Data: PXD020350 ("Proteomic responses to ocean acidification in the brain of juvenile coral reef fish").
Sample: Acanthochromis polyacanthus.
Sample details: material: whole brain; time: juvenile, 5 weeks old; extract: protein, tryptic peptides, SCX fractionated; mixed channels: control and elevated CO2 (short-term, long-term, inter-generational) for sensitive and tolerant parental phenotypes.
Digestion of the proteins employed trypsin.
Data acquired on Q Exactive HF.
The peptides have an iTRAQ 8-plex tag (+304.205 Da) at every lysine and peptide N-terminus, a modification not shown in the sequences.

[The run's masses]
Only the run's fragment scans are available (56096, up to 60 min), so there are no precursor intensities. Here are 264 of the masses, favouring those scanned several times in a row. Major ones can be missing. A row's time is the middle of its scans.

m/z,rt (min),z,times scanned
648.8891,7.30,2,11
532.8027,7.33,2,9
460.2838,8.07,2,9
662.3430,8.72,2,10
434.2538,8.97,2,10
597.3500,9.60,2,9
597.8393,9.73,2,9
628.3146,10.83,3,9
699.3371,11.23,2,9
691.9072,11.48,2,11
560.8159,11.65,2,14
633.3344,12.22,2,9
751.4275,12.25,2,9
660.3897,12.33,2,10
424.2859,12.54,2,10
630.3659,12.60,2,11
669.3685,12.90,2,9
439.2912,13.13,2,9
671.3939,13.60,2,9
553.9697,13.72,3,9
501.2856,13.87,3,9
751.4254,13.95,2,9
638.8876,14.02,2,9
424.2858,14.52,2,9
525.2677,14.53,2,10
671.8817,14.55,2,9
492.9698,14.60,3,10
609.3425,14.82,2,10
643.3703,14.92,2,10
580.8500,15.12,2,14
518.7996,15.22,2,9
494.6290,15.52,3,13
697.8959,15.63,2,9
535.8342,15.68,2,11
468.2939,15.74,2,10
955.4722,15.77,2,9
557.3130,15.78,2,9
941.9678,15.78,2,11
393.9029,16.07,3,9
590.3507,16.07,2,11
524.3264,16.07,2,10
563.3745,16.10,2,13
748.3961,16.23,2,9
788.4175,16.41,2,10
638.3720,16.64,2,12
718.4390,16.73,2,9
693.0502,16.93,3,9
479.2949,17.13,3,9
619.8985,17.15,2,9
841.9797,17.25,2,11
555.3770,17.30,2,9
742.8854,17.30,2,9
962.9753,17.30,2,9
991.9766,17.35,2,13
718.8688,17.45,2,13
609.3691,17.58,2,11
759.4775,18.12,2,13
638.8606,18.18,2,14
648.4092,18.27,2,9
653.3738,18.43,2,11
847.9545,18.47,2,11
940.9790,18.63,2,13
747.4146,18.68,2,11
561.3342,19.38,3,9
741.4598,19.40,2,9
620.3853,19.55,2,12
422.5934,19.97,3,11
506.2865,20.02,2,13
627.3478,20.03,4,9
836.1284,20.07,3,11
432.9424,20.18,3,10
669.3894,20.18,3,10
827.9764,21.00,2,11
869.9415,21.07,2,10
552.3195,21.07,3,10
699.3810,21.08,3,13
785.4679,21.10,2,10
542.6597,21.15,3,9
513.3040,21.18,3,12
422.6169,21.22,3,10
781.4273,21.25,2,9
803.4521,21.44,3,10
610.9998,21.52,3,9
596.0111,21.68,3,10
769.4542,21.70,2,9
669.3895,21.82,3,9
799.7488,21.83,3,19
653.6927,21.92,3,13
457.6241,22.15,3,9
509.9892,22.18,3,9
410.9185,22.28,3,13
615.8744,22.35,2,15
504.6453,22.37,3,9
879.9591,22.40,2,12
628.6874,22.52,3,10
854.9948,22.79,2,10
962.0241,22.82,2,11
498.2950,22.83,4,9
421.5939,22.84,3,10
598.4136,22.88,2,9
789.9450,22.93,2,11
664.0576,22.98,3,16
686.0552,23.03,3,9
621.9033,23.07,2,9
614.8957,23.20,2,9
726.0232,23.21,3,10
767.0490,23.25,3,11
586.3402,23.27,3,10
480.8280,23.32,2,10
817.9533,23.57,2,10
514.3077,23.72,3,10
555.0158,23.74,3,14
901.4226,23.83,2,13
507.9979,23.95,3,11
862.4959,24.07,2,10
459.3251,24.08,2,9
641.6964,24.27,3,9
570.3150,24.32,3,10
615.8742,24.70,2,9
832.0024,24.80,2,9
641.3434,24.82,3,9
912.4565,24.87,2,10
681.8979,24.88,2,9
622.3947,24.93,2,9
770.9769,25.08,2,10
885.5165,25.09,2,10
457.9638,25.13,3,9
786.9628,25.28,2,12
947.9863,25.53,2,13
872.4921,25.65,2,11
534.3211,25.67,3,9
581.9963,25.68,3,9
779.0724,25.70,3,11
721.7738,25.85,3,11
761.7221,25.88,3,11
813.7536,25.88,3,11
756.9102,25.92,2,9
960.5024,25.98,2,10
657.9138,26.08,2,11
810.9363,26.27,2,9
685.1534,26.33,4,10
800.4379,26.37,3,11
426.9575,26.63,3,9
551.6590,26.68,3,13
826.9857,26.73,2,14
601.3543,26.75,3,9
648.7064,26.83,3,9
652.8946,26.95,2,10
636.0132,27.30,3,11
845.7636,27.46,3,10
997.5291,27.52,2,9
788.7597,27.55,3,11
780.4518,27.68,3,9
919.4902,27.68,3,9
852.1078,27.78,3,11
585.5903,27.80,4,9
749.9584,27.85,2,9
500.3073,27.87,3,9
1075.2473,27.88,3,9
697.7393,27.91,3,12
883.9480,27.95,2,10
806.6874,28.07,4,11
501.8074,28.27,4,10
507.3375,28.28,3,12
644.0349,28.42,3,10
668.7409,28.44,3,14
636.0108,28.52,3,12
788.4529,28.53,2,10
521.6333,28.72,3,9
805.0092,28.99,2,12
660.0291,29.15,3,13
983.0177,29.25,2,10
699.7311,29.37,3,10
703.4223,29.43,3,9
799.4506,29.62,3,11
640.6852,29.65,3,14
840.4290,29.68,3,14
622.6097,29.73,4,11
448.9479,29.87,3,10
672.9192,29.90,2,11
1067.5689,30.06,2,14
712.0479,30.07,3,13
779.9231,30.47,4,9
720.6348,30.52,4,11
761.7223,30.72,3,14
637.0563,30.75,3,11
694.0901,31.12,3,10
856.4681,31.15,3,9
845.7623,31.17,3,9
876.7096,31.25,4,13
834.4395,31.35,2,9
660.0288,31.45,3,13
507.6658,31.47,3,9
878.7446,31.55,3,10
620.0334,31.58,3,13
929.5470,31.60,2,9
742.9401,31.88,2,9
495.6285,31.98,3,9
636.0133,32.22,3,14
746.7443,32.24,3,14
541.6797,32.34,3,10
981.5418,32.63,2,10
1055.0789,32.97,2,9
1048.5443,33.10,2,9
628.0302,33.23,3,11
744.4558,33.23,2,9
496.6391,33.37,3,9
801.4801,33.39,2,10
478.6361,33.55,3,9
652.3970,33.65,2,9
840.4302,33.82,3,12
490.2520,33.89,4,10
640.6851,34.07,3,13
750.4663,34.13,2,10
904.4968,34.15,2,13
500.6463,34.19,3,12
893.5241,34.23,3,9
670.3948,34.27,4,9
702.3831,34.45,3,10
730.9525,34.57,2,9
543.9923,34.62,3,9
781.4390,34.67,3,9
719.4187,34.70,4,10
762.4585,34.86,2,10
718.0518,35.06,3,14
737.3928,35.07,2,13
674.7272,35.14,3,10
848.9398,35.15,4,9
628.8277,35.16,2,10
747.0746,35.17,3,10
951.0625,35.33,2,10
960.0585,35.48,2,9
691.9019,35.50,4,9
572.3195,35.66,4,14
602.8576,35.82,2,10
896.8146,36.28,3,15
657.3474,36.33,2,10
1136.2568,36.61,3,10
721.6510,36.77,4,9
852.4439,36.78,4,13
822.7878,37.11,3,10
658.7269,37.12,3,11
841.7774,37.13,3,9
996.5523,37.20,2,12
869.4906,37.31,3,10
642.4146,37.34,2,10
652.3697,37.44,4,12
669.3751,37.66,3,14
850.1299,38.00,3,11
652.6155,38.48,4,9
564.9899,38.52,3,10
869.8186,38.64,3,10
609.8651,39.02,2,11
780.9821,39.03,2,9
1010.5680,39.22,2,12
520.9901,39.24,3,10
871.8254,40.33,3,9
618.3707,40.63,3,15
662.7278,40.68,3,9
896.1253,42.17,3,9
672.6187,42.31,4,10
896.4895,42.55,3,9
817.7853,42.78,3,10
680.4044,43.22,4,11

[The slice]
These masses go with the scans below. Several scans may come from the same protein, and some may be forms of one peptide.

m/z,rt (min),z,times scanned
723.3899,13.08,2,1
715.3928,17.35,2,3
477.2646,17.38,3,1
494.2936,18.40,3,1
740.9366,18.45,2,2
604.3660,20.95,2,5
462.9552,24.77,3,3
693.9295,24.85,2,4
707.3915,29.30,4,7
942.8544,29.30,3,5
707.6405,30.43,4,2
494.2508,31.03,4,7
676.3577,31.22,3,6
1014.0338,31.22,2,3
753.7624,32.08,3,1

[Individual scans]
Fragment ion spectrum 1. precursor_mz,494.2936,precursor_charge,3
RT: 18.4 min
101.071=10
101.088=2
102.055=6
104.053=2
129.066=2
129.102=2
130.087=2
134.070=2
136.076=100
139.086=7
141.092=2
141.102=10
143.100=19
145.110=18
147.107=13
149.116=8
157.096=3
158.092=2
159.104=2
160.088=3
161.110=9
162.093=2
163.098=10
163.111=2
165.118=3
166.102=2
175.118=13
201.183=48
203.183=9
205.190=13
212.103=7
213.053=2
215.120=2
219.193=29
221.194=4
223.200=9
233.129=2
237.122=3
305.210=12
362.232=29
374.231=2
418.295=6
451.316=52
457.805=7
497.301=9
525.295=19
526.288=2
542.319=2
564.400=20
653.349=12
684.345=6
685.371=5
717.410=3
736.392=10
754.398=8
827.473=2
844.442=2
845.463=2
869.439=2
Proposed sequence: GYQTYIK - 99%
Ions assigned:
101.071=10 immonium Q
101.088=2 ?
102.055=6 ?
104.053=2 ?
129.066=2 ?
129.102=2 ?
130.087=2 ?
134.070=2 ?
136.076=100 immonium Y
139.086=7 ?
141.092=2 ?
141.102=10 ?
143.100=19 ?
145.110=18 ?
147.107=13 ?
149.116=8 ?
157.096=3 ?
158.092=2 ?
159.104=2 ?
160.088=3 ?
161.110=9 ?
162.093=2 ?
163.098=10 ?
163.111=2 ?
165.118=3 ?
166.102=2 ?
175.118=13 ?
201.183=48 ?
203.183=9 ?
205.190=13 ?
212.103=7 ?
213.053=2 ?
215.120=2 ?
219.193=29 ?
221.194=4 ?
223.200=9 ?
233.129=2 ?
237.122=3 ?
305.210=12 cleaved tag
362.232=29 b(1)
374.231=2 ?
418.295=6 ?
451.316=52 y(1)
457.805=7 ?
497.301=9 a(2)
525.295=19 b(2)
526.288=2 ?
542.319=2 ?
564.400=20 y(2)
653.349=12 b(3)
684.345=6 ?
685.371=5 ?
717.410=3 ?
736.392=10 b(4)-H2O
754.398=8 b(4)
827.473=2 ?
844.442=2 ?
845.463=2 ?
869.439=2 ?

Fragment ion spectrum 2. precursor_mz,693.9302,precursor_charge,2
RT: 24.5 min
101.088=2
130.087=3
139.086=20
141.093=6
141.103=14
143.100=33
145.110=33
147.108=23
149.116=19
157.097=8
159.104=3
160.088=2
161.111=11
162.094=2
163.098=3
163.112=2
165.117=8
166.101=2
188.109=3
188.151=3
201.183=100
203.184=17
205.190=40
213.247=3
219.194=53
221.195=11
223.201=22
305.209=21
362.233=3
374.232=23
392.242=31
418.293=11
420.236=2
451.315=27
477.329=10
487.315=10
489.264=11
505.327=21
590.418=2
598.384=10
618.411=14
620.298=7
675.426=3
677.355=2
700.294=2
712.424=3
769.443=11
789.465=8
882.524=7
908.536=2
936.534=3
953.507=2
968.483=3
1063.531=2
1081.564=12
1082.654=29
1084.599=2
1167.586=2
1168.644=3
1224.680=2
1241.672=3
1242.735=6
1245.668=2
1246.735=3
Proposed sequence: SILGNFK - 99%
Ions assigned:
101.088=2 ?
130.087=3 ?
139.086=20 ?
141.093=6 ?
141.103=14 ?
143.100=33 ?
145.110=33 ?
147.108=23 ?
149.116=19 ?
157.097=8 ?
159.104=3 ?
160.088=2 ?
161.111=11 ?
162.094=2 ?
163.098=3 ?
163.112=2 ?
165.117=8 ?
166.101=2 ?
188.109=3 ?
188.151=3 ?
201.183=100 ?
203.184=17 ?
205.190=40 ?
213.247=3 ?
219.194=53 ?
221.195=11 ?
223.201=22 ?
305.209=21 cleaved tag
362.233=3 ?
374.232=23 ?
392.242=31 b(1)
418.293=11 ?
420.236=2 ?
451.315=27 y(1)
477.329=10 a(2)
487.315=10 b(2)-H2O
489.264=11 ?
505.327=21 b(2)
590.418=2 a(3)
598.384=10 y(2)
618.411=14 b(3)
620.298=7 ?
675.426=3 b(4)
677.355=2 ?
700.294=2 ?
712.424=3 y(3)
769.443=11 y(4)
789.465=8 b(5)
882.524=7 y(5)
908.536=2 ?
936.534=3 b(6)
953.507=2 ?
968.483=3 ?
1063.531=2 ?
1081.564=12 ?
1082.654=29 ?
1084.599=2 ?
1167.586=2 ?
1168.644=3 ?
1224.680=2 ?
1241.672=3 ?
1242.735=6 ?
1245.668=2 ?
1246.735=3 ?

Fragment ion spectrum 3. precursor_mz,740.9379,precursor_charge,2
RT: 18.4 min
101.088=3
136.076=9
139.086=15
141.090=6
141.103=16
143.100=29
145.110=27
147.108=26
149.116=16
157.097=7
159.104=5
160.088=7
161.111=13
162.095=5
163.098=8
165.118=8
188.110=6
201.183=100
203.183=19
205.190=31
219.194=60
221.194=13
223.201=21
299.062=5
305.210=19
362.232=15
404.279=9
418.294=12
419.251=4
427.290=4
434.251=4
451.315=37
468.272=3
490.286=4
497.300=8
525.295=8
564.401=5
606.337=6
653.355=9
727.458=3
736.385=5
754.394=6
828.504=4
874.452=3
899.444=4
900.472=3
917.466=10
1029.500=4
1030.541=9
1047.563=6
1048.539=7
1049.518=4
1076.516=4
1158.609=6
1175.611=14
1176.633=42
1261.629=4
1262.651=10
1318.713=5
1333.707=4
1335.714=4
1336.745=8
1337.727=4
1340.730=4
The same neutral mass as scan 1, in a different charge state and at about the same time. Recurring here: scan 1's b(1), b(2), b(3), b(4), y(1) and y(2).
Proposed sequence: GYQTYIK - 90%
Ions assigned:
101.088=3 ?
136.076=9 immonium Y
139.086=15 ?
141.090=6 ?
141.103=16 ?
143.100=29 ?
145.110=27 ?
147.108=26 ?
149.116=16 ?
157.097=7 ?
159.104=5 ?
160.088=7 ?
161.111=13 ?
162.095=5 ?
163.098=8 ?
165.118=8 ?
188.110=6 ?
201.183=100 ?
203.183=19 ?
205.190=31 ?
219.194=60 ?
221.194=13 ?
223.201=21 ?
299.062=5 ?
305.210=19 cleaved tag
362.232=15 b(1)
404.279=9 ?
418.294=12 ?
419.251=4 ?
427.290=4 ?
434.251=4 ?
451.315=37 y(1)
468.272=3 ?
490.286=4 ?
497.300=8 a(2)
525.295=8 b(2)
564.401=5 y(2)
606.337=6 ?
653.355=9 b(3)
727.458=3 y(3)
736.385=5 b(4)-H2O
754.394=6 b(4)
828.504=4 y(4)
874.452=3 ?
899.444=4 b(5)-H2O
900.472=3 ?
917.466=10 b(5)
1029.500=4 ?
1030.541=9 b(6)
1047.563=6 ?
1048.539=7 ?
1049.518=4 ?
1076.516=4 ?
1158.609=6 ?
1175.611=14 ?
1176.633=42 ?
1261.629=4 ?
1262.651=10 ?
1318.713=5 ?
1333.707=4 ?
1335.714=4 ?
1336.745=8 ?
1337.727=4 ?
1340.730=4 ?

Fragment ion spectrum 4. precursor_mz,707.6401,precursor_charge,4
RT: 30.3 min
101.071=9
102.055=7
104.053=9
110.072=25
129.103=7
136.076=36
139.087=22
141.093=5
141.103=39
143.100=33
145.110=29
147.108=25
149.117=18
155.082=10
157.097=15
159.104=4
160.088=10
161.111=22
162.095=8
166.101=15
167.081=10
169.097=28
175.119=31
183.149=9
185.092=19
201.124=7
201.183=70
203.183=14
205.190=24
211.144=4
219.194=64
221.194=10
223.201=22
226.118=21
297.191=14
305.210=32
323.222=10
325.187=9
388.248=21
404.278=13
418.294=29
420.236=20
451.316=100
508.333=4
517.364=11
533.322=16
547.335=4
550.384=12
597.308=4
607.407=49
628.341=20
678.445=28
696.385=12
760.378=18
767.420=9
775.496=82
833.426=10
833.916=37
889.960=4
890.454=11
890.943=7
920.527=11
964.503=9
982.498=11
Proposed sequence: LQ(deam)ESEADRVEGFITTAPAGVK - 80% or LQESEADRVEGFITTAPAGVK isolated at M+1 - 10%
Ions assigned (top candidate):
101.071=9 ?
102.055=7 immonium E
104.053=9 ?
110.072=25 ?
129.103=7 ?
136.076=36 ?
139.087=22 ?
141.093=5 ?
141.103=39 ?
143.100=33 ?
145.110=29 ?
147.108=25 ?
149.117=18 ?
155.082=10 ?
157.097=15 ?
159.104=4 ?
160.088=10 ?
161.111=22 ?
162.095=8 ?
166.101=15 ?
167.081=10 ?
169.097=28 ?
175.119=31 ?
183.149=9 ?
185.092=19 ?
201.124=7 ?
201.183=70 ?
203.183=14 ?
205.190=24 ?
211.144=4 ?
219.194=64 ?
221.194=10 ?
223.201=22 ?
226.118=21 int(PAG)
297.191=14 ?
305.210=32 cleaved tag
323.222=10 ?
325.187=9 int(PAGV)
388.248=21 y(5) 2+
404.278=13 ?
418.294=29 b(1)
420.236=20 ?
451.316=100 y(1)
508.333=4 ?
517.364=11 ?
533.322=16 ?
547.335=4 b(2)
550.384=12 y(2)
597.308=4 ?
607.407=49 y(3)
628.341=20 ?
678.445=28 y(4)
696.385=12 ?
760.378=18 b(11) 2+
767.420=9 ?
775.496=82 y(5)
833.426=10 ?
833.916=37 b(12) 2+
889.960=4 ?
890.454=11 b(13) 2+
890.943=7 ?
920.527=11 ?
964.503=9 ?
982.498=11 b(15)-H2O 2+

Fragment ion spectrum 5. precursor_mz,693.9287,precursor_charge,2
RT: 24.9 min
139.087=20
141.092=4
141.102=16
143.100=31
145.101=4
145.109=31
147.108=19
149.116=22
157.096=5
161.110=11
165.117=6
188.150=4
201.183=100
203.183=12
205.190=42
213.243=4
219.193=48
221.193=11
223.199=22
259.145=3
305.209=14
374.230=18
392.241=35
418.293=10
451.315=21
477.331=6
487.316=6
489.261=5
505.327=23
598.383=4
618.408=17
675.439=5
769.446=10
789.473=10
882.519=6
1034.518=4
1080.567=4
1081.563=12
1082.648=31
The same precursor as scan 2 and at about the same time. The peaks in common include scan 2's b(1), b(2), b(3), b(5), y(1), y(2) and y(4).
Proposed sequence: SILGNFK - 99%
Ions assigned:
139.087=20 ?
141.092=4 ?
141.102=16 ?
143.100=31 ?
145.101=4 ?
145.109=31 ?
147.108=19 ?
149.116=22 ?
157.096=5 ?
161.110=11 ?
165.117=6 ?
188.150=4 ?
201.183=100 ?
203.183=12 ?
205.190=42 ?
213.243=4 ?
219.193=48 ?
221.193=11 ?
223.199=22 ?
259.145=3 ?
305.209=14 cleaved tag
374.230=18 ?
392.241=35 b(1)
418.293=10 ?
451.315=21 y(1)
477.331=6 a(2)
487.316=6 b(2)-H2O
489.261=5 ?
505.327=23 b(2)
598.383=4 y(2)
618.408=17 b(3)
675.439=5 ?
769.446=10 y(4)
789.473=10 b(5)
882.519=6 ?
1034.518=4 ?
1080.567=4 ?
1081.563=12 ?
1082.648=31 ?

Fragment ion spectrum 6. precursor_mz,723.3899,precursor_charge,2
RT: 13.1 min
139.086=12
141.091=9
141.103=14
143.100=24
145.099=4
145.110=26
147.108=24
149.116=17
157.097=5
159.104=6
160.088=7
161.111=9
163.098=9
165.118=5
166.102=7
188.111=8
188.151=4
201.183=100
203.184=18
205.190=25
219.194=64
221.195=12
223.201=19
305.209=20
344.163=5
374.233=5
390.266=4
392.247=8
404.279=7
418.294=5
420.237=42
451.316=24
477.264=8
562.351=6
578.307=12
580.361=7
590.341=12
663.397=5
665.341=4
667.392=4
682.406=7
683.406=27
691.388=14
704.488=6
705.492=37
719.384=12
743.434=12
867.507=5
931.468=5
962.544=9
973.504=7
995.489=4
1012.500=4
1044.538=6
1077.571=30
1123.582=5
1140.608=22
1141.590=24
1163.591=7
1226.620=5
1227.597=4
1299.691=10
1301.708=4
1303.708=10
Proposed sequence: DGLEM(ox)EK - 90%
Ions assigned:
139.086=12 ?
141.091=9 ?
141.103=14 ?
143.100=24 ?
145.099=4 ?
145.110=26 ?
147.108=24 ?
149.116=17 ?
157.097=5 ?
159.104=6 ?
160.088=7 ?
161.111=9 ?
163.098=9 ?
165.118=5 ?
166.102=7 ?
188.111=8 ?
188.151=4 ?
201.183=100 ?
203.184=18 ?
205.190=25 ?
219.194=64 ?
221.195=12 ?
223.201=19 ?
305.209=20 cleaved tag
344.163=5 ?
374.233=5 ?
390.266=4 ?
392.247=8 a(1)
404.279=7 ?
418.294=5 ?
420.237=42 b(1)
451.316=24 y(1)
477.264=8 b(2)
562.351=6 a(3)
578.307=12 ?
580.361=7 y(2)
590.341=12 b(3)
663.397=5 y(3)-CH4SO
665.341=4 ?
667.392=4 ?
682.406=7 ?
683.406=27 ?
691.388=14 a(4)
704.488=6 ?
705.492=37 ?
719.384=12 b(4)
743.434=12 ?
867.507=5 ?
931.468=5 b(6)-CH4SO
962.544=9 y(6)-CH4SO
973.504=7 ?
995.489=4 ?
1012.500=4 ?
1044.538=6 ?
1077.571=30 ?
1123.582=5 ?
1140.608=22 ?
1141.590=24 ?
1163.591=7 ?
1226.620=5 ?
1227.597=4 ?
1299.691=10 ?
1301.708=4 ?
1303.708=10 ?
Probable co-eluting peptide: SADSLSEK (2+, m/z 722.91): b(3) 578.307, b(4) 665.341, y(3) 667.392, y(5) 867.507

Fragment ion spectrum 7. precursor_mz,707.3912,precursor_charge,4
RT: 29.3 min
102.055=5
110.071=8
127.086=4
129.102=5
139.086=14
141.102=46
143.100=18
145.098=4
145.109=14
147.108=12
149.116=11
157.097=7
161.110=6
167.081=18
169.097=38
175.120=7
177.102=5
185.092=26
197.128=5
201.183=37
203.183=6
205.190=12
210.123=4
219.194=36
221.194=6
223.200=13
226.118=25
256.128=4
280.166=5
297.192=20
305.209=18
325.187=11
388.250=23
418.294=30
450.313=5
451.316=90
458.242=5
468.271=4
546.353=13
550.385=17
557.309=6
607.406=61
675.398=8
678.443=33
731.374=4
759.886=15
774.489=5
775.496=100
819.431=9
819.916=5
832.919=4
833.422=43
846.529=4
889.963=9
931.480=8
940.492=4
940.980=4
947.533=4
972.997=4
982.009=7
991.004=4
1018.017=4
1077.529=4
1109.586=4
Proposed sequence: LQESEADRVEGFITTAPAGVK - 99%
Ions assigned:
102.055=5 immonium E
110.071=8 ?
127.086=4 ?
129.102=5 int(GV-CO)
139.086=14 ?
141.102=46 int(AP-CO)
143.100=18 ?
145.098=4 ?
145.109=14 ?
147.108=12 ?
149.116=11 ?
157.097=7 int(GV)
161.110=6 ?
167.081=18 ?
169.097=38 int(AP)
175.120=7 ?
177.102=5 ?
185.092=26 ?
197.128=5 ?
201.183=37 ?
203.183=6 ?
205.190=12 ?
210.123=4 ?
219.194=36 ?
221.194=6 ?
223.200=13 ?
226.118=25 int(PAG)
256.128=4 ?
280.166=5 ?
297.192=20 ?
305.209=18 cleaved tag
325.187=11 int(PAGV)
388.250=23 y(5) 2+
418.294=30 b(1)
450.313=5 ?
451.316=90 y(1)
458.242=5 ?
468.271=4 ?
546.353=13 b(2)
550.385=17 y(2)
557.309=6 ?
607.406=61 y(3)
675.398=8 b(3)
678.443=33 y(4)
731.374=4 b(10) 2+
759.886=15 b(11) 2+
774.489=5 ?
775.496=100 y(5)
819.431=9 ?
819.916=5 ?
832.919=4 ?
833.422=43 b(12) 2+
846.529=4 y(6)
889.963=9 b(13) 2+
931.480=8 b(14)-H2O 2+
940.492=4 b(14) 2+
940.980=4 ?
947.533=4 ?
972.997=4 ?
982.009=7 b(15)-H2O 2+
991.004=4 b(15) 2+
1018.017=4 b(16)-NH3 2+
1077.529=4 b(7)
1109.586=4 ?

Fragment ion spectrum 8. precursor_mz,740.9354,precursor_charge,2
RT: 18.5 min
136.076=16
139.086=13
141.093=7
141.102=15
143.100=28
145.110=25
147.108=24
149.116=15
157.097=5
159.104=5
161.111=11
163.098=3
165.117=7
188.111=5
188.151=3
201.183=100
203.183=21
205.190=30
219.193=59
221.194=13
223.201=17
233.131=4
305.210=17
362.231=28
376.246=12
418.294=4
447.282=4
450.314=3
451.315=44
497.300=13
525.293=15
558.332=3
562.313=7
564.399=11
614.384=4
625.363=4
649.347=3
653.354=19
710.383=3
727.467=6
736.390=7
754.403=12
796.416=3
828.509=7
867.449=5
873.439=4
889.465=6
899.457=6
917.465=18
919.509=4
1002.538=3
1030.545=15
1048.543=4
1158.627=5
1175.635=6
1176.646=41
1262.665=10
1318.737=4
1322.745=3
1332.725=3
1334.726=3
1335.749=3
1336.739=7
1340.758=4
The same neutral mass as scan 1, at another charge and at about the same time. Shared peaks include that scan's b(1), b(2), b(3), b(4), y(1) and y(2).
Proposed sequence: GYQTYIK - 99%
Ions assigned:
136.076=16 immonium Y
139.086=13 ?
141.093=7 ?
141.102=15 ?
143.100=28 ?
145.110=25 ?
147.108=24 ?
149.116=15 ?
157.097=5 ?
159.104=5 ?
161.111=11 ?
163.098=3 ?
165.117=7 ?
188.111=5 ?
188.151=3 ?
201.183=100 ?
203.183=21 ?
205.190=30 ?
219.193=59 ?
221.194=13 ?
223.201=17 ?
233.131=4 ?
305.210=17 cleaved tag
362.231=28 b(1)
376.246=12 ?
418.294=4 ?
447.282=4 ?
450.314=3 ?
451.315=44 y(1)
497.300=13 a(2)
525.293=15 b(2)
558.332=3 ?
562.313=7 ?
564.399=11 y(2)
614.384=4 ?
625.363=4 a(3)
649.347=3 ?
653.354=19 b(3)
710.383=3 ?
727.467=6 y(3)
736.390=7 b(4)-H2O
754.403=12 b(4)
796.416=3 ?
828.509=7 y(4)
867.449=5 ?
873.439=4 ?
889.465=6 a(5)
899.457=6 b(5)-H2O
917.465=18 b(5)
919.509=4 ?
1002.538=3 ?
1030.545=15 b(6)
1048.543=4 ?
1158.627=5 ?
1175.635=6 ?
1176.646=41 ?
1262.665=10 ?
1318.737=4 ?
1322.745=3 ?
1332.725=3 ?
1334.726=3 ?
1335.749=3 ?
1336.739=7 ?
1340.758=4 ?
Probable co-eluting peptide: AADSFAYK (2+, m/z 740.92): b(2) 447.282, b(3) 562.313, b(4) 649.347, b(5) 796.416, b(6) 867.449, y(5) 919.509

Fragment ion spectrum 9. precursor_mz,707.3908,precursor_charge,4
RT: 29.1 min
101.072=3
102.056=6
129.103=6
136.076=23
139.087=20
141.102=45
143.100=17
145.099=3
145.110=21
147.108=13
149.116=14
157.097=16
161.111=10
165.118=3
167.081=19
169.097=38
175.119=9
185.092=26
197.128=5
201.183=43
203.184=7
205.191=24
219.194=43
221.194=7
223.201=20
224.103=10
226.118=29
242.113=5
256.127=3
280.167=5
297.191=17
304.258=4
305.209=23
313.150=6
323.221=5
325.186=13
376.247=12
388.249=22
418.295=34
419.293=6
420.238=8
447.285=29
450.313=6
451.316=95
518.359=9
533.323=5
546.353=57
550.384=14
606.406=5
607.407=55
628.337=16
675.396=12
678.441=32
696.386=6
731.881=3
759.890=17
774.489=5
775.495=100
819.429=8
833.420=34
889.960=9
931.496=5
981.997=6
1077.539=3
Same precursor as scan 7 and at about the same time. The peaks in common include that scan's b(12) 2+, b(13) 2+, y(1), y(2), y(3), y(4), y(5) and y(5) 2+.
Proposed sequence: LQESEADRVEGFITTAPAGVK - 99%
Ions assigned:
101.072=3 immonium Q
102.056=6 immonium E
129.103=6 int(GV-CO)
136.076=23 ?
139.087=20 ?
141.102=45 int(AP-CO)
143.100=17 ?
145.099=3 ?
145.110=21 ?
147.108=13 ?
149.116=14 ?
157.097=16 int(GV)
161.111=10 ?
165.118=3 ?
167.081=19 ?
169.097=38 int(AP)
175.119=9 ?
185.092=26 ?
197.128=5 ?
201.183=43 ?
203.184=7 ?
205.191=24 ?
219.194=43 ?
221.194=7 ?
223.201=20 ?
224.103=10 ?
226.118=29 int(PAG)
242.113=5 ?
256.127=3 ?
280.167=5 ?
297.191=17 ?
304.258=4 ?
305.209=23 cleaved tag
313.150=6 ?
323.221=5 ?
325.186=13 int(PAGV)
376.247=12 ?
388.249=22 y(5) 2+
418.295=34 b(1)
419.293=6 ?
420.238=8 ?
447.285=29 ?
450.313=6 ?
451.316=95 y(1)
518.359=9 a(2)
533.323=5 ?
546.353=57 b(2)
550.384=14 y(2)
606.406=5 ?
607.407=55 y(3)
628.337=16 ?
675.396=12 b(3)
678.441=32 y(4)
696.386=6 ?
731.881=3 ?
759.890=17 b(11) 2+
774.489=5 ?
775.495=100 y(5)
819.429=8 ?
833.420=34 b(12) 2+
889.960=9 b(13) 2+
931.496=5 ?
981.997=6 b(15)-H2O 2+
1077.539=3 b(7)

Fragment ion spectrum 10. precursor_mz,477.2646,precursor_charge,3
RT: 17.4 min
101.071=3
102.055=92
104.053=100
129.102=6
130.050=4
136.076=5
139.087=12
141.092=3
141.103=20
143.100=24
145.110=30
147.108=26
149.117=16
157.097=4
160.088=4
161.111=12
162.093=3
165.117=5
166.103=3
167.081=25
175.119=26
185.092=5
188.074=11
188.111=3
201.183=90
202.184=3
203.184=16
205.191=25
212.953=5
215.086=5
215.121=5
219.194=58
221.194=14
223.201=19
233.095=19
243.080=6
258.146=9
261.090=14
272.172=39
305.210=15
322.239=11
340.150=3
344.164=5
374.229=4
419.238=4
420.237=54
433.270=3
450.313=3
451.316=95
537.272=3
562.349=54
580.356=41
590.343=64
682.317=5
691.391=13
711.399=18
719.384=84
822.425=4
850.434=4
Compared with scan 6, the neutral mass is about 15.99 Da lighter. Recurring here: scan 6's b(1), b(3), b(4), y(1) and y(2).
Proposed sequence: DGLEMEK - 99%
Ions assigned:
101.071=3 ?
102.055=92 immonium E
104.053=100 immonium M
129.102=6 ?
130.050=4 ?
136.076=5 ?
139.087=12 ?
141.092=3 ?
141.103=20 ?
143.100=24 ?
145.110=30 ?
147.108=26 ?
149.117=16 ?
157.097=4 ?
160.088=4 ?
161.111=12 ?
162.093=3 ?
165.117=5 ?
166.103=3 ?
167.081=25 ?
175.119=26 ?
185.092=5 ?
188.074=11 ?
188.111=3 ?
201.183=90 ?
202.184=3 ?
203.184=16 ?
205.191=25 ?
212.953=5 ?
215.086=5 ?
215.121=5 ?
219.194=58 ?
221.194=14 ?
223.201=19 ?
233.095=19 int(EM-CO)
243.080=6 int(EM-H2O)
258.146=9 ?
261.090=14 int(EM)
272.172=39 ?
305.210=15 cleaved tag
322.239=11 ?
340.150=3 ?
344.164=5 ?
374.229=4 ?
419.238=4 ?
420.237=54 b(1)
433.270=3 ?
450.313=3 ?
451.316=95 y(1)
537.272=3 ?
562.349=54 a(3)
580.356=41 y(2)
590.343=64 b(3)
682.317=5 ?
691.391=13 a(4)
711.399=18 y(3)
719.384=84 b(4)
822.425=4 y(4)-H2O
850.434=4 b(5)

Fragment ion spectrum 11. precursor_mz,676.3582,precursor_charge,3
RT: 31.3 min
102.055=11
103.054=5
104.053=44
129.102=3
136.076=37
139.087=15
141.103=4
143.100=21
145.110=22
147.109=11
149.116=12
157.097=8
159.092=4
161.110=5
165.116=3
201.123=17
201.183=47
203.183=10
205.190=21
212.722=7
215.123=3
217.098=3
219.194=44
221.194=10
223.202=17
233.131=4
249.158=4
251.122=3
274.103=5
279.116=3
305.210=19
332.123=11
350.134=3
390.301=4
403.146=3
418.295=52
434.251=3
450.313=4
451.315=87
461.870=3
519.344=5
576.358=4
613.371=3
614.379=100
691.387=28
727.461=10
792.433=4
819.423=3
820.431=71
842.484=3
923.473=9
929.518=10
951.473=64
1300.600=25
Proposed sequence: ITGDEMFSDIYK - 99%
Ions assigned:
102.055=11 immonium E
103.054=5 ?
104.053=44 immonium M
129.102=3 ?
136.076=37 immonium Y
139.087=15 ?
141.103=4 ?
143.100=21 ?
145.110=22 ?
147.109=11 ?
149.116=12 ?
157.097=8 ?
159.092=4 ?
161.110=5 ?
165.116=3 ?
201.123=17 ?
201.183=47 ?
203.183=10 ?
205.190=21 ?
212.722=7 ?
215.123=3 ?
217.098=3 ?
219.194=44 ?
221.194=10 ?
223.202=17 ?
233.131=4 ?
249.158=4 ?
251.122=3 int(MF-CO)
274.103=5 int(TGD)
279.116=3 int(MF)
305.210=19 cleaved tag
332.123=11 int(FSD-H2O)
350.134=3 int(FSD)
390.301=4 a(1)
403.146=3 int(TGDE)
418.295=52 b(1)
434.251=3 ?
450.313=4 ?
451.315=87 y(1)
461.870=3 ?
519.344=5 b(2)
576.358=4 b(3)
613.371=3 ?
614.379=100 y(2)
691.387=28 b(4)
727.461=10 y(3)
792.433=4 a(5)
819.423=3 ?
820.431=71 b(5)
842.484=3 y(4)
923.473=9 a(6)
929.518=10 y(5)
951.473=64 b(6)
1300.600=25 b(9)

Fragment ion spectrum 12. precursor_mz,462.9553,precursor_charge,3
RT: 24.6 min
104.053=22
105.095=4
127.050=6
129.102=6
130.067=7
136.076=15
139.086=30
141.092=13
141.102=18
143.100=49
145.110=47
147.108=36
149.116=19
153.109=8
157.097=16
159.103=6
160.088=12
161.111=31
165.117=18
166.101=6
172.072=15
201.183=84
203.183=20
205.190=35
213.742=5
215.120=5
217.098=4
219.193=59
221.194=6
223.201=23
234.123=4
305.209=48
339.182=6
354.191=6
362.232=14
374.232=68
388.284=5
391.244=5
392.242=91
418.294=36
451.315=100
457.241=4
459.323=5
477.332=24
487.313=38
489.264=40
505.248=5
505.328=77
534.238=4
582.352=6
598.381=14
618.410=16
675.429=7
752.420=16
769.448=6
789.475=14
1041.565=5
Same neutral mass as scan 5, in a different charge state and at about the same time. The peaks in common include scan 5's b(1), b(2), b(3), b(5), y(1), y(2) and y(4).
Proposed sequence: SILGNFK - 99%
Ions assigned:
104.053=22 ?
105.095=4 ?
127.050=6 ?
129.102=6 ?
130.067=7 ?
136.076=15 ?
139.086=30 ?
141.092=13 ?
141.102=18 ?
143.100=49 ?
145.110=47 ?
147.108=36 ?
149.116=19 ?
153.109=8 ?
157.097=16 ?
159.103=6 ?
160.088=12 ?
161.111=31 ?
165.117=18 ?
166.101=6 ?
172.072=15 ?
201.183=84 ?
203.183=20 ?
205.190=35 ?
213.742=5 ?
215.120=5 ?
217.098=4 ?
219.193=59 ?
221.194=6 ?
223.201=23 ?
234.123=4 ?
305.209=48 cleaved tag
339.182=6 ?
354.191=6 ?
362.232=14 ?
374.232=68 ?
388.284=5 ?
391.244=5 ?
392.242=91 b(1)
418.294=36 ?
451.315=100 y(1)
457.241=4 ?
459.323=5 ?
477.332=24 a(2)
487.313=38 b(2)-H2O
489.264=40 ?
505.248=5 ?
505.328=77 b(2)
534.238=4 ?
582.352=6 ?
598.381=14 y(2)
618.410=16 b(3)
675.429=7 b(4)
752.420=16 y(4)-NH3
769.448=6 y(4)
789.475=14 b(5)
1041.565=5 ?

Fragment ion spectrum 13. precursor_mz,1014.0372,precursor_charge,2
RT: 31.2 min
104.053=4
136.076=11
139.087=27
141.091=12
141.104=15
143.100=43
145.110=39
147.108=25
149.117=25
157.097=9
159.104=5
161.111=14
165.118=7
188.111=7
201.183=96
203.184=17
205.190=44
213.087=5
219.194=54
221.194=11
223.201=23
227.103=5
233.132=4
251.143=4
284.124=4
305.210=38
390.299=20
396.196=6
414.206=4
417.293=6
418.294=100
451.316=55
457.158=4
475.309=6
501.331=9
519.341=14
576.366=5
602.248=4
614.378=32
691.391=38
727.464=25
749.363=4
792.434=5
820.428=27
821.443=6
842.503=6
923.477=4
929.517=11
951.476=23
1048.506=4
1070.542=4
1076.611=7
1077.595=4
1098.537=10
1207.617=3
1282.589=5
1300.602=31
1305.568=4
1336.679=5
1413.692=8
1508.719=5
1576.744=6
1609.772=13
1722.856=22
Same neutral mass as scan 11, at another charge and at about the same time. Shared peaks include that scan's b(5), b(6), b(9), y(1), y(2), y(3), y(4) and y(5).
Proposed sequence: ITGDEMFSDIYK - 99%
Ions assigned:
104.053=4 immonium M
136.076=11 immonium Y
139.087=27 ?
141.091=12 ?
141.104=15 ?
143.100=43 ?
145.110=39 ?
147.108=25 ?
149.117=25 ?
157.097=9 ?
159.104=5 ?
161.111=14 ?
165.118=7 ?
188.111=7 ?
201.183=96 ?
203.184=17 ?
205.190=44 ?
213.087=5 ?
219.194=54 ?
221.194=11 ?
223.201=23 ?
227.103=5 ?
233.132=4 ?
251.143=4 ?
284.124=4 ?
305.210=38 cleaved tag
390.299=20 a(1)
396.196=6 ?
414.206=4 ?
417.293=6 ?
418.294=100 b(1)
451.316=55 y(1)
457.158=4 ?
475.309=6 ?
501.331=9 b(2)-H2O
519.341=14 b(2)
576.366=5 b(3)
602.248=4 ?
614.378=32 y(2)
691.391=38 b(4)
727.464=25 y(3)
749.363=4 ?
792.434=5 a(5)
820.428=27 b(5)
821.443=6 ?
842.503=6 y(4)
923.477=4 a(6)
929.517=11 y(5)
951.476=23 b(6)
1048.506=4 ?
1070.542=4 a(7)
1076.611=7 y(6)
1077.595=4 ?
1098.537=10 b(7)
1207.617=3 y(7)
1282.589=5 b(9)-H2O
1300.602=31 b(9)
1305.568=4 ?
1336.679=5 y(8)
1413.692=8 b(10)
1508.719=5 y(10)
1576.744=6 b(11)
1609.772=13 y(11)
1722.856=22 ?

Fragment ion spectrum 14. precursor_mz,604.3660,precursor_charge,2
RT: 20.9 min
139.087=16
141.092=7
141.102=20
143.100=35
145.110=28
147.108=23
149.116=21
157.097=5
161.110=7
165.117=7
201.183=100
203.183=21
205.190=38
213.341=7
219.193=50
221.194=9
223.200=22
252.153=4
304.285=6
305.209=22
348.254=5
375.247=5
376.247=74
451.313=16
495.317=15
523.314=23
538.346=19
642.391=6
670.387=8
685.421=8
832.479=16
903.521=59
Proposed sequence: none found

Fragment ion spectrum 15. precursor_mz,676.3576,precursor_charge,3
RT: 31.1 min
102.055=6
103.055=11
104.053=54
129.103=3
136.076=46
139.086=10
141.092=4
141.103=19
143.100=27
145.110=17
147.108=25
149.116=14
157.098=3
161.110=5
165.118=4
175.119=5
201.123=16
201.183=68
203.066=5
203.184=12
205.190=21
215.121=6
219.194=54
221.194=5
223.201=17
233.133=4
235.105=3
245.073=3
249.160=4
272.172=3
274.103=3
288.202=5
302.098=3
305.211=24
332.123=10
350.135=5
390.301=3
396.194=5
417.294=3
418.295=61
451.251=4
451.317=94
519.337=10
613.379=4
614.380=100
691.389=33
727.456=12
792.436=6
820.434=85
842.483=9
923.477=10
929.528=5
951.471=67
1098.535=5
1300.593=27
Same precursor as scan 11 and at about the same time. Shared peaks include scan 11's b(5), b(6), b(9), y(1), y(2), y(3), y(4) and y(5).
Proposed sequence: ITGDEMFSDIYK - 99%
Ions assigned:
102.055=6 immonium E
103.055=11 ?
104.053=54 immonium M
129.103=3 ?
136.076=46 immonium Y
139.086=10 ?
141.092=4 ?
141.103=19 ?
143.100=27 ?
145.110=17 ?
147.108=25 ?
149.116=14 ?
157.098=3 ?
161.110=5 ?
165.118=4 ?
175.119=5 ?
201.123=16 ?
201.183=68 ?
203.066=5 int(SD)
203.184=12 ?
205.190=21 ?
215.121=6 ?
219.194=54 ?
221.194=5 ?
223.201=17 ?
233.133=4 ?
235.105=3 int(FS)
245.073=3 ?
249.160=4 ?
272.172=3 ?
274.103=3 int(TGD)
288.202=5 ?
302.098=3 int(GDE)
305.211=24 cleaved tag
332.123=10 int(FSD-H2O)
350.135=5 int(FSD)
390.301=3 a(1)
396.194=5 ?
417.294=3 ?
418.295=61 b(1)
451.251=4 ?
451.317=94 y(1)
519.337=10 b(2)
613.379=4 ?
614.380=100 y(2)
691.389=33 b(4)
727.456=12 y(3)
792.436=6 a(5)
820.434=85 b(5)
842.483=9 y(4)
923.477=10 a(6)
929.528=5 y(5)
951.471=67 b(6)
1098.535=5 b(7)
1300.593=27 b(9)

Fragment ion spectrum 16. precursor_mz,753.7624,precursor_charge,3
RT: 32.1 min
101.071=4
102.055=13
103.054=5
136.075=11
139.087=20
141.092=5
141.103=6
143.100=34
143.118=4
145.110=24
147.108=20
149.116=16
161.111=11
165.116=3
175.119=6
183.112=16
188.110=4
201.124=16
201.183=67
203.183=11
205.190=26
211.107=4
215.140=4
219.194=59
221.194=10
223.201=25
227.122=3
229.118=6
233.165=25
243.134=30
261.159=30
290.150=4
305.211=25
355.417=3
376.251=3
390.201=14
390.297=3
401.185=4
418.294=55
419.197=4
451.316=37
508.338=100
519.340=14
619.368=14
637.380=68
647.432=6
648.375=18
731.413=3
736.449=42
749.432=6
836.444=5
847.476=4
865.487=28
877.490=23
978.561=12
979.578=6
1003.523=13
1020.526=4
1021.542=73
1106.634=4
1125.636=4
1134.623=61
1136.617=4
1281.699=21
Proposed sequence: ITETQSGLFLEVEGK - 99%
Ions assigned:
101.071=4 immonium Q
102.055=13 immonium E
103.054=5 ?
136.075=11 ?
139.087=20 ?
141.092=5 ?
141.103=6 ?
143.100=34 ?
143.118=4 ?
145.110=24 ?
147.108=20 ?
149.116=16 ?
161.111=11 ?
165.116=3 ?
175.119=6 ?
183.112=16 ?
188.110=4 ?
201.124=16 int(EV-CO)
201.183=67 ?
203.183=11 ?
205.190=26 ?
211.107=4 int(EV-H2O)
215.140=4 int(LE-CO)
219.194=59 ?
221.194=10 ?
223.201=25 ?
227.122=3 ?
229.118=6 int(EV)
233.165=25 int(LF-CO)
243.134=30 int(LE)
261.159=30 int(LF)
290.150=4 ?
305.211=25 cleaved tag
355.417=3 ?
376.251=3 ?
390.201=14 int(FLE)
390.297=3 a(1)
401.185=4 ?
418.294=55 b(1)
419.197=4 ?
451.316=37 y(1)
508.338=100 y(2)
519.340=14 b(2)
619.368=14 y(3)-H2O
637.380=68 y(3)
647.432=6 ?
648.375=18 b(3)
731.413=3 b(4)-H2O
736.449=42 y(4)
749.432=6 b(4)
836.444=5 ?
847.476=4 y(5)-H2O
865.487=28 y(5)
877.490=23 b(5)
978.561=12 y(6)
979.578=6 ?
1003.523=13 b(7)-H2O
1020.526=4 ?
1021.542=73 b(7)
1106.634=4 a(8)
1125.636=4 y(7)
1134.623=61 b(8)
1136.617=4 ?
1281.699=21 b(9)

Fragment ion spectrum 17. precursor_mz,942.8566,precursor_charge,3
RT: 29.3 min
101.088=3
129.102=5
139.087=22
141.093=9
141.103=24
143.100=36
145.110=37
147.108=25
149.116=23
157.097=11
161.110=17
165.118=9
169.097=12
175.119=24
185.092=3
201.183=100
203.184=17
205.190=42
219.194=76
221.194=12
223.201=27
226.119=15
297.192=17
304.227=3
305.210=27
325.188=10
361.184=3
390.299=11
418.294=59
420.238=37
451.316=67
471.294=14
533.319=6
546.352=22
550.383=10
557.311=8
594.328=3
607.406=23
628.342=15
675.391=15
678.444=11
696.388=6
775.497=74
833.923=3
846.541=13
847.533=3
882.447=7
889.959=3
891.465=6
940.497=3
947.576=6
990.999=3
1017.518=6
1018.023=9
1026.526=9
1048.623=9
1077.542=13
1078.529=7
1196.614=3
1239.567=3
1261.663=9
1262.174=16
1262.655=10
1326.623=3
Same neutral mass as scan 7, at another charge and at about the same time. Recurring here: scan 7's b(14) 2+, b(15) 2+, y(1), y(2), y(3), y(4), y(5) and y(6).
Proposed sequence: LQESEADRVEGFITTAPAGVK - 99%
Ions assigned:
101.088=3 ?
129.102=5 ?
139.087=22 ?
141.093=9 ?
141.103=24 ?
143.100=36 ?
145.110=37 ?
147.108=25 ?
149.116=23 ?
157.097=11 ?
161.110=17 ?
165.118=9 ?
169.097=12 ?
175.119=24 ?
185.092=3 ?
201.183=100 ?
203.184=17 ?
205.190=42 ?
219.194=76 ?
221.194=12 ?
223.201=27 ?
226.119=15 int(PAG)
297.192=17 ?
304.227=3 ?
305.210=27 cleaved tag
325.188=10 int(PAGV)
361.184=3 ?
390.299=11 a(1)
418.294=59 b(1)
420.238=37 ?
451.316=67 y(1)
471.294=14 ?
533.319=6 ?
546.352=22 b(2)
550.383=10 y(2)
557.311=8 ?
594.328=3 ?
607.406=23 y(3)
628.342=15 ?
675.391=15 b(3)
678.444=11 y(4)
696.388=6 ?
775.497=74 y(5)
833.923=3 ?
846.541=13 y(6)
847.533=3 ?
882.447=7 ?
889.959=3 b(13) 2+
891.465=6 b(5)
940.497=3 b(14) 2+
947.576=6 y(7)
990.999=3 b(15) 2+
1017.518=6 b(16)-H2O 2+
1018.023=9 b(16)-NH3 2+
1026.526=9 b(16) 2+
1048.623=9 y(8)
1077.542=13 b(7)
1078.529=7 ?
1196.614=3 y(20)-NH3 2+
1239.567=3 ?
1261.663=9 ?
1262.174=16 ?
1262.655=10 ?
1326.623=3 ?

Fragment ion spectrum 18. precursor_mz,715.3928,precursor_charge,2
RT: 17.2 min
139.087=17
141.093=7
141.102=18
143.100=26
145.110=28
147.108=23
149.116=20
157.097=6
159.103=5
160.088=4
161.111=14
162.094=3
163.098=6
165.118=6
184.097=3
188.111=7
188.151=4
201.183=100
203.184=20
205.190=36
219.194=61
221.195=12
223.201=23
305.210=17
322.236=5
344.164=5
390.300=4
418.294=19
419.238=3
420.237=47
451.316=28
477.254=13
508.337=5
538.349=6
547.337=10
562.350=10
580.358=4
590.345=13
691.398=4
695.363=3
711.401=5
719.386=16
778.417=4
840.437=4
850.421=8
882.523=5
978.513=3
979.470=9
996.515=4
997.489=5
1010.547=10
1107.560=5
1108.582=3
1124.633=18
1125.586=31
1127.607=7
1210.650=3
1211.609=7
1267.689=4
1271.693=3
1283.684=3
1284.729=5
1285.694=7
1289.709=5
The same neutral mass as scan 10, in a different charge state and at about the same time. The peaks in common include that scan's b(1), b(3), b(4), b(5), y(1), y(2) and y(3).
Proposed sequence: DGLEMEK - 99%
Ions assigned:
139.087=17 ?
141.093=7 ?
141.102=18 ?
143.100=26 ?
145.110=28 ?
147.108=23 ?
149.116=20 ?
157.097=6 ?
159.103=5 ?
160.088=4 ?
161.111=14 ?
162.094=3 ?
163.098=6 ?
165.118=6 ?
184.097=3 ?
188.111=7 ?
188.151=4 ?
201.183=100 ?
203.184=20 ?
205.190=36 ?
219.194=61 ?
221.195=12 ?
223.201=23 ?
305.210=17 cleaved tag
322.236=5 ?
344.164=5 ?
390.300=4 ?
418.294=19 ?
419.238=3 ?
420.237=47 b(1)
451.316=28 y(1)
477.254=13 b(2)
508.337=5 ?
538.349=6 ?
547.337=10 ?
562.350=10 a(3)
580.358=4 y(2)
590.345=13 b(3)
691.398=4 ?
695.363=3 ?
711.401=5 y(3)
719.386=16 b(4)
778.417=4 ?
840.437=4 y(4)
850.421=8 b(5)
882.523=5 ?
978.513=3 ?
979.470=9 b(6)
996.515=4 ?
997.489=5 ?
1010.547=10 y(6)
1107.560=5 ?
1108.582=3 ?
1124.633=18 ?
1125.586=31 ?
1127.607=7 ?
1210.650=3 ?
1211.609=7 ?
1267.689=4 ?
1271.693=3 ?
1283.684=3 ?
1284.729=5 ?
1285.694=7 ?
1289.709=5 ?

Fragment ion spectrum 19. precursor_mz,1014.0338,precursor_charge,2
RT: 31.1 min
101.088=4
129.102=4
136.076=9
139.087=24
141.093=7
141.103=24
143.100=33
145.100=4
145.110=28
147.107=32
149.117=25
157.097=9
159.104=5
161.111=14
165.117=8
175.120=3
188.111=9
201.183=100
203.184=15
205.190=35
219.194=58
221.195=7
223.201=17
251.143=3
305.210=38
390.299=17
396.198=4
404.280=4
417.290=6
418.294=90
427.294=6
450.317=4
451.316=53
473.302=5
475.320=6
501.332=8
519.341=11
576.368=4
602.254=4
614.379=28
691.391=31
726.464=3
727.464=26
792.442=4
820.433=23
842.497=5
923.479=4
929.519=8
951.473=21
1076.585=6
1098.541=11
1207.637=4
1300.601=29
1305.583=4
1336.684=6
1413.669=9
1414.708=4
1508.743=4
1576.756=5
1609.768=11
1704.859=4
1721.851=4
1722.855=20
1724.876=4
Same neutral mass as scan 11, at another charge and at about the same time. Recurring here: that scan's b(5), b(6), b(9), y(1), y(2), y(3), y(4) and y(5).
Proposed sequence: ITGDEMFSDIYK - 99%
Ions assigned:
101.088=4 ?
129.102=4 ?
136.076=9 immonium Y
139.087=24 ?
141.093=7 ?
141.103=24 ?
143.100=33 ?
145.100=4 ?
145.110=28 ?
147.107=32 ?
149.117=25 ?
157.097=9 ?
159.104=5 ?
161.111=14 ?
165.117=8 ?
175.120=3 ?
188.111=9 ?
201.183=100 ?
203.184=15 ?
205.190=35 ?
219.194=58 ?
221.195=7 ?
223.201=17 ?
251.143=3 ?
305.210=38 cleaved tag
390.299=17 a(1)
396.198=4 ?
404.280=4 ?
417.290=6 ?
418.294=90 b(1)
427.294=6 ?
450.317=4 ?
451.316=53 y(1)
473.302=5 ?
475.320=6 ?
501.332=8 b(2)-H2O
519.341=11 b(2)
576.368=4 b(3)
602.254=4 ?
614.379=28 y(2)
691.391=31 b(4)
726.464=3 ?
727.464=26 y(3)
792.442=4 a(5)
820.433=23 b(5)
842.497=5 y(4)
923.479=4 a(6)
929.519=8 y(5)
951.473=21 b(6)
1076.585=6 y(6)
1098.541=11 b(7)
1207.637=4 y(7)
1300.601=29 b(9)
1305.583=4 ?
1336.684=6 y(8)
1413.669=9 b(10)
1414.708=4 ?
1508.743=4 y(10)
1576.756=5 b(11)
1609.768=11 y(11)
1704.859=4 ?
1721.851=4 ?
1722.855=20 ?
1724.876=4 ?

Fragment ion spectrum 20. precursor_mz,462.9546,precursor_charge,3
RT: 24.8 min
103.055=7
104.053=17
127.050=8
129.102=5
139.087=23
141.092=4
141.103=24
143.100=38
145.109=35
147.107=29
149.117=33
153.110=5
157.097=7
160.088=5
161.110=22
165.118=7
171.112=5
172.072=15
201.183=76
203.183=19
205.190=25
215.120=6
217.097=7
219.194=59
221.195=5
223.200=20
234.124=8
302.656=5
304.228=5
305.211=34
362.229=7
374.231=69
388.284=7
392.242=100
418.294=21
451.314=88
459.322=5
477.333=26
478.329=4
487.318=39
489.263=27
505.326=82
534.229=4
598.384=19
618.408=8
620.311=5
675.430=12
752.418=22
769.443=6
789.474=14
The same neutral mass as scan 5, at another charge and at about the same time. Recurring here: scan 5's b(1), b(2), b(3), b(5), y(1), y(2) and y(4).
Proposed sequence: SILGNFK - 99%
Ions assigned:
103.055=7 ?
104.053=17 ?
127.050=8 ?
129.102=5 ?
139.087=23 ?
141.092=4 ?
141.103=24 ?
143.100=38 ?
145.109=35 ?
147.107=29 ?
149.117=33 ?
153.110=5 ?
157.097=7 ?
160.088=5 ?
161.110=22 ?
165.118=7 ?
171.112=5 ?
172.072=15 ?
201.183=76 ?
203.183=19 ?
205.190=25 ?
215.120=6 ?
217.097=7 ?
219.194=59 ?
221.195=5 ?
223.200=20 ?
234.124=8 ?
302.656=5 ?
304.228=5 ?
305.211=34 cleaved tag
362.229=7 ?
374.231=69 ?
388.284=7 ?
392.242=100 b(1)
418.294=21 ?
451.314=88 y(1)
459.322=5 ?
477.333=26 a(2)
478.329=4 ?
487.318=39 b(2)-H2O
489.263=27 ?
505.326=82 b(2)
534.229=4 ?
598.384=19 y(2)
618.408=8 b(3)
620.311=5 ?
675.430=12 b(4)
752.418=22 y(4)-NH3
769.443=6 y(4)
789.474=14 b(5)

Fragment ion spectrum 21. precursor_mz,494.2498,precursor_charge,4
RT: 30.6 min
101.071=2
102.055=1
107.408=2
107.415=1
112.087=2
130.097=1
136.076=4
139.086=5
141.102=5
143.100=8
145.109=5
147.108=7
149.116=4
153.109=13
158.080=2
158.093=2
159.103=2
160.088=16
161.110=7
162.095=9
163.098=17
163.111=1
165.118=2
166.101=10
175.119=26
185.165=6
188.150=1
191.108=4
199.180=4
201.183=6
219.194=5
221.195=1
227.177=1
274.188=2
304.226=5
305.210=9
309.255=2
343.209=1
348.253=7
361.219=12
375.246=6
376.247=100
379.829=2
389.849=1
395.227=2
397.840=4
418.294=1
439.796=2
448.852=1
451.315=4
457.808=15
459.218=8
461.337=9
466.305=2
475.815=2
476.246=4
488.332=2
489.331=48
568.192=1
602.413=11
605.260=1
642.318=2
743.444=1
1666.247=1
Proposed sequence: unknown

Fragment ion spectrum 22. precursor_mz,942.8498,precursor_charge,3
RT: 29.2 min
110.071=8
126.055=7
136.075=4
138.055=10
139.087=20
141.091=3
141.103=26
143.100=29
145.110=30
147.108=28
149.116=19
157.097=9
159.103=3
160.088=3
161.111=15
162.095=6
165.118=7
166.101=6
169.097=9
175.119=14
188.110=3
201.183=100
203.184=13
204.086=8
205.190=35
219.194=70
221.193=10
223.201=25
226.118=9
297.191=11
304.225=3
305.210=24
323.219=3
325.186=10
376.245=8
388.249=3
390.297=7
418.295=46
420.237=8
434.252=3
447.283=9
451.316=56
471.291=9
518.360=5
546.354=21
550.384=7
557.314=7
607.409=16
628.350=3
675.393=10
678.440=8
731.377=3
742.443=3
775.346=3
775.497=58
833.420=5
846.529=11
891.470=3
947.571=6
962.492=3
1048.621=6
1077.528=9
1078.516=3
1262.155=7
The same neutral mass as scan 9, at another charge and at about the same time. The peaks in common include scan 9's b(7), b(12) 2+, y(1), y(2), y(3), y(4), y(5) and y(5) 2+.
Proposed sequence: LQESEADRVEGFITTAPAGVK - 99%
Ions assigned:
110.071=8 ?
126.055=7 ?
136.075=4 ?
138.055=10 ?
139.087=20 ?
141.091=3 ?
141.103=26 ?
143.100=29 ?
145.110=30 ?
147.108=28 ?
149.116=19 ?
157.097=9 ?
159.103=3 ?
160.088=3 ?
161.111=15 ?
162.095=6 ?
165.118=7 ?
166.101=6 ?
169.097=9 ?
175.119=14 ?
188.110=3 ?
201.183=100 ?
203.184=13 ?
204.086=8 ?
205.190=35 ?
219.194=70 ?
221.193=10 ?
223.201=25 ?
226.118=9 int(PAG)
297.191=11 ?
304.225=3 ?
305.210=24 cleaved tag
323.219=3 ?
325.186=10 int(PAGV)
376.245=8 ?
388.249=3 y(5) 2+
390.297=7 a(1)
418.295=46 b(1)
420.237=8 ?
434.252=3 ?
447.283=9 ?
451.316=56 y(1)
471.291=9 ?
518.360=5 a(2)
546.354=21 b(2)
550.384=7 y(2)
557.314=7 ?
607.409=16 y(3)
628.350=3 ?
675.393=10 b(3)
678.440=8 y(4)
731.377=3 b(10) 2+
742.443=3 ?
775.346=3 ?
775.497=58 y(5)
833.420=5 b(12) 2+
846.529=11 y(6)
891.470=3 b(5)
947.571=6 y(7)
962.492=3 b(6)
1048.621=6 y(8)
1077.528=9 b(7)
1078.516=3 ?
1262.155=7 ?

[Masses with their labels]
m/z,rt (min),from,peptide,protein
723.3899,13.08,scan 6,DGLEM(ox)EK,Translationally-controlled tumor protein homolog (A0A3Q1GIS5)
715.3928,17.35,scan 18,DGLEMEK,Translationally-controlled tumor protein homolog (A0A3Q1GIS5)
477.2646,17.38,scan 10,DGLEMEK,Translationally-controlled tumor protein homolog (A0A3Q1GIS5)
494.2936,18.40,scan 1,GYQTYIK,Translationally-controlled tumor protein homolog (A0A3Q1GIS5)
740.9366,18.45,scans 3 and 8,GYQTYIK,Translationally-controlled tumor protein homolog (A0A3Q1GIS5)
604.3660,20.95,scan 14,unassigned,-
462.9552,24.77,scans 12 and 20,SILGNFK,Translationally-controlled tumor protein homolog (A0A3Q1GIS5)
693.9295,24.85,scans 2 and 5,SILGNFK,Translationally-controlled tumor protein homolog (A0A3Q1GIS5)
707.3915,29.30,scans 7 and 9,LQESEADRVEGFITTAPAGVK,Translationally-controlled tumor protein homolog (A0A3Q1GIS5)
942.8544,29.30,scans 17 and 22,LQESEADRVEGFITTAPAGVK,Translationally-controlled tumor protein homolog (A0A3Q1GIS5)
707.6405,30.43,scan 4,LQ(deam)ESEADRVEGFITTAPAGVK (uncertain),Translationally-controlled tumor protein homolog (A0A3Q1GIS5)
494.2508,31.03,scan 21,unassigned,-
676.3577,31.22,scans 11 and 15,ITGDEMFSDIYK,Translationally-controlled tumor protein homolog (A0A3Q1GIS5)
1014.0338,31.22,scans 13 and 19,ITGDEMFSDIYK,Translationally-controlled tumor protein homolog (A0A3Q1GIS5)
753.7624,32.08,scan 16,ITETQSGLFLEVEGK,Translationally-controlled tumor protein homolog (A0A3Q1GIS5)

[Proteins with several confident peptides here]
- Scans 1, 2, 3, 4, 5, 6, 7, 8, 9, 10, 11, 12, 13, 15, 16, 17, 18, 19, 20 and 22: 6 peptides of Translationally-controlled tumor protein homolog (A0A3Q1GIS5). These scans cover residues 8-34, 85-91, 101-128 and 163-169 of its 170 residues.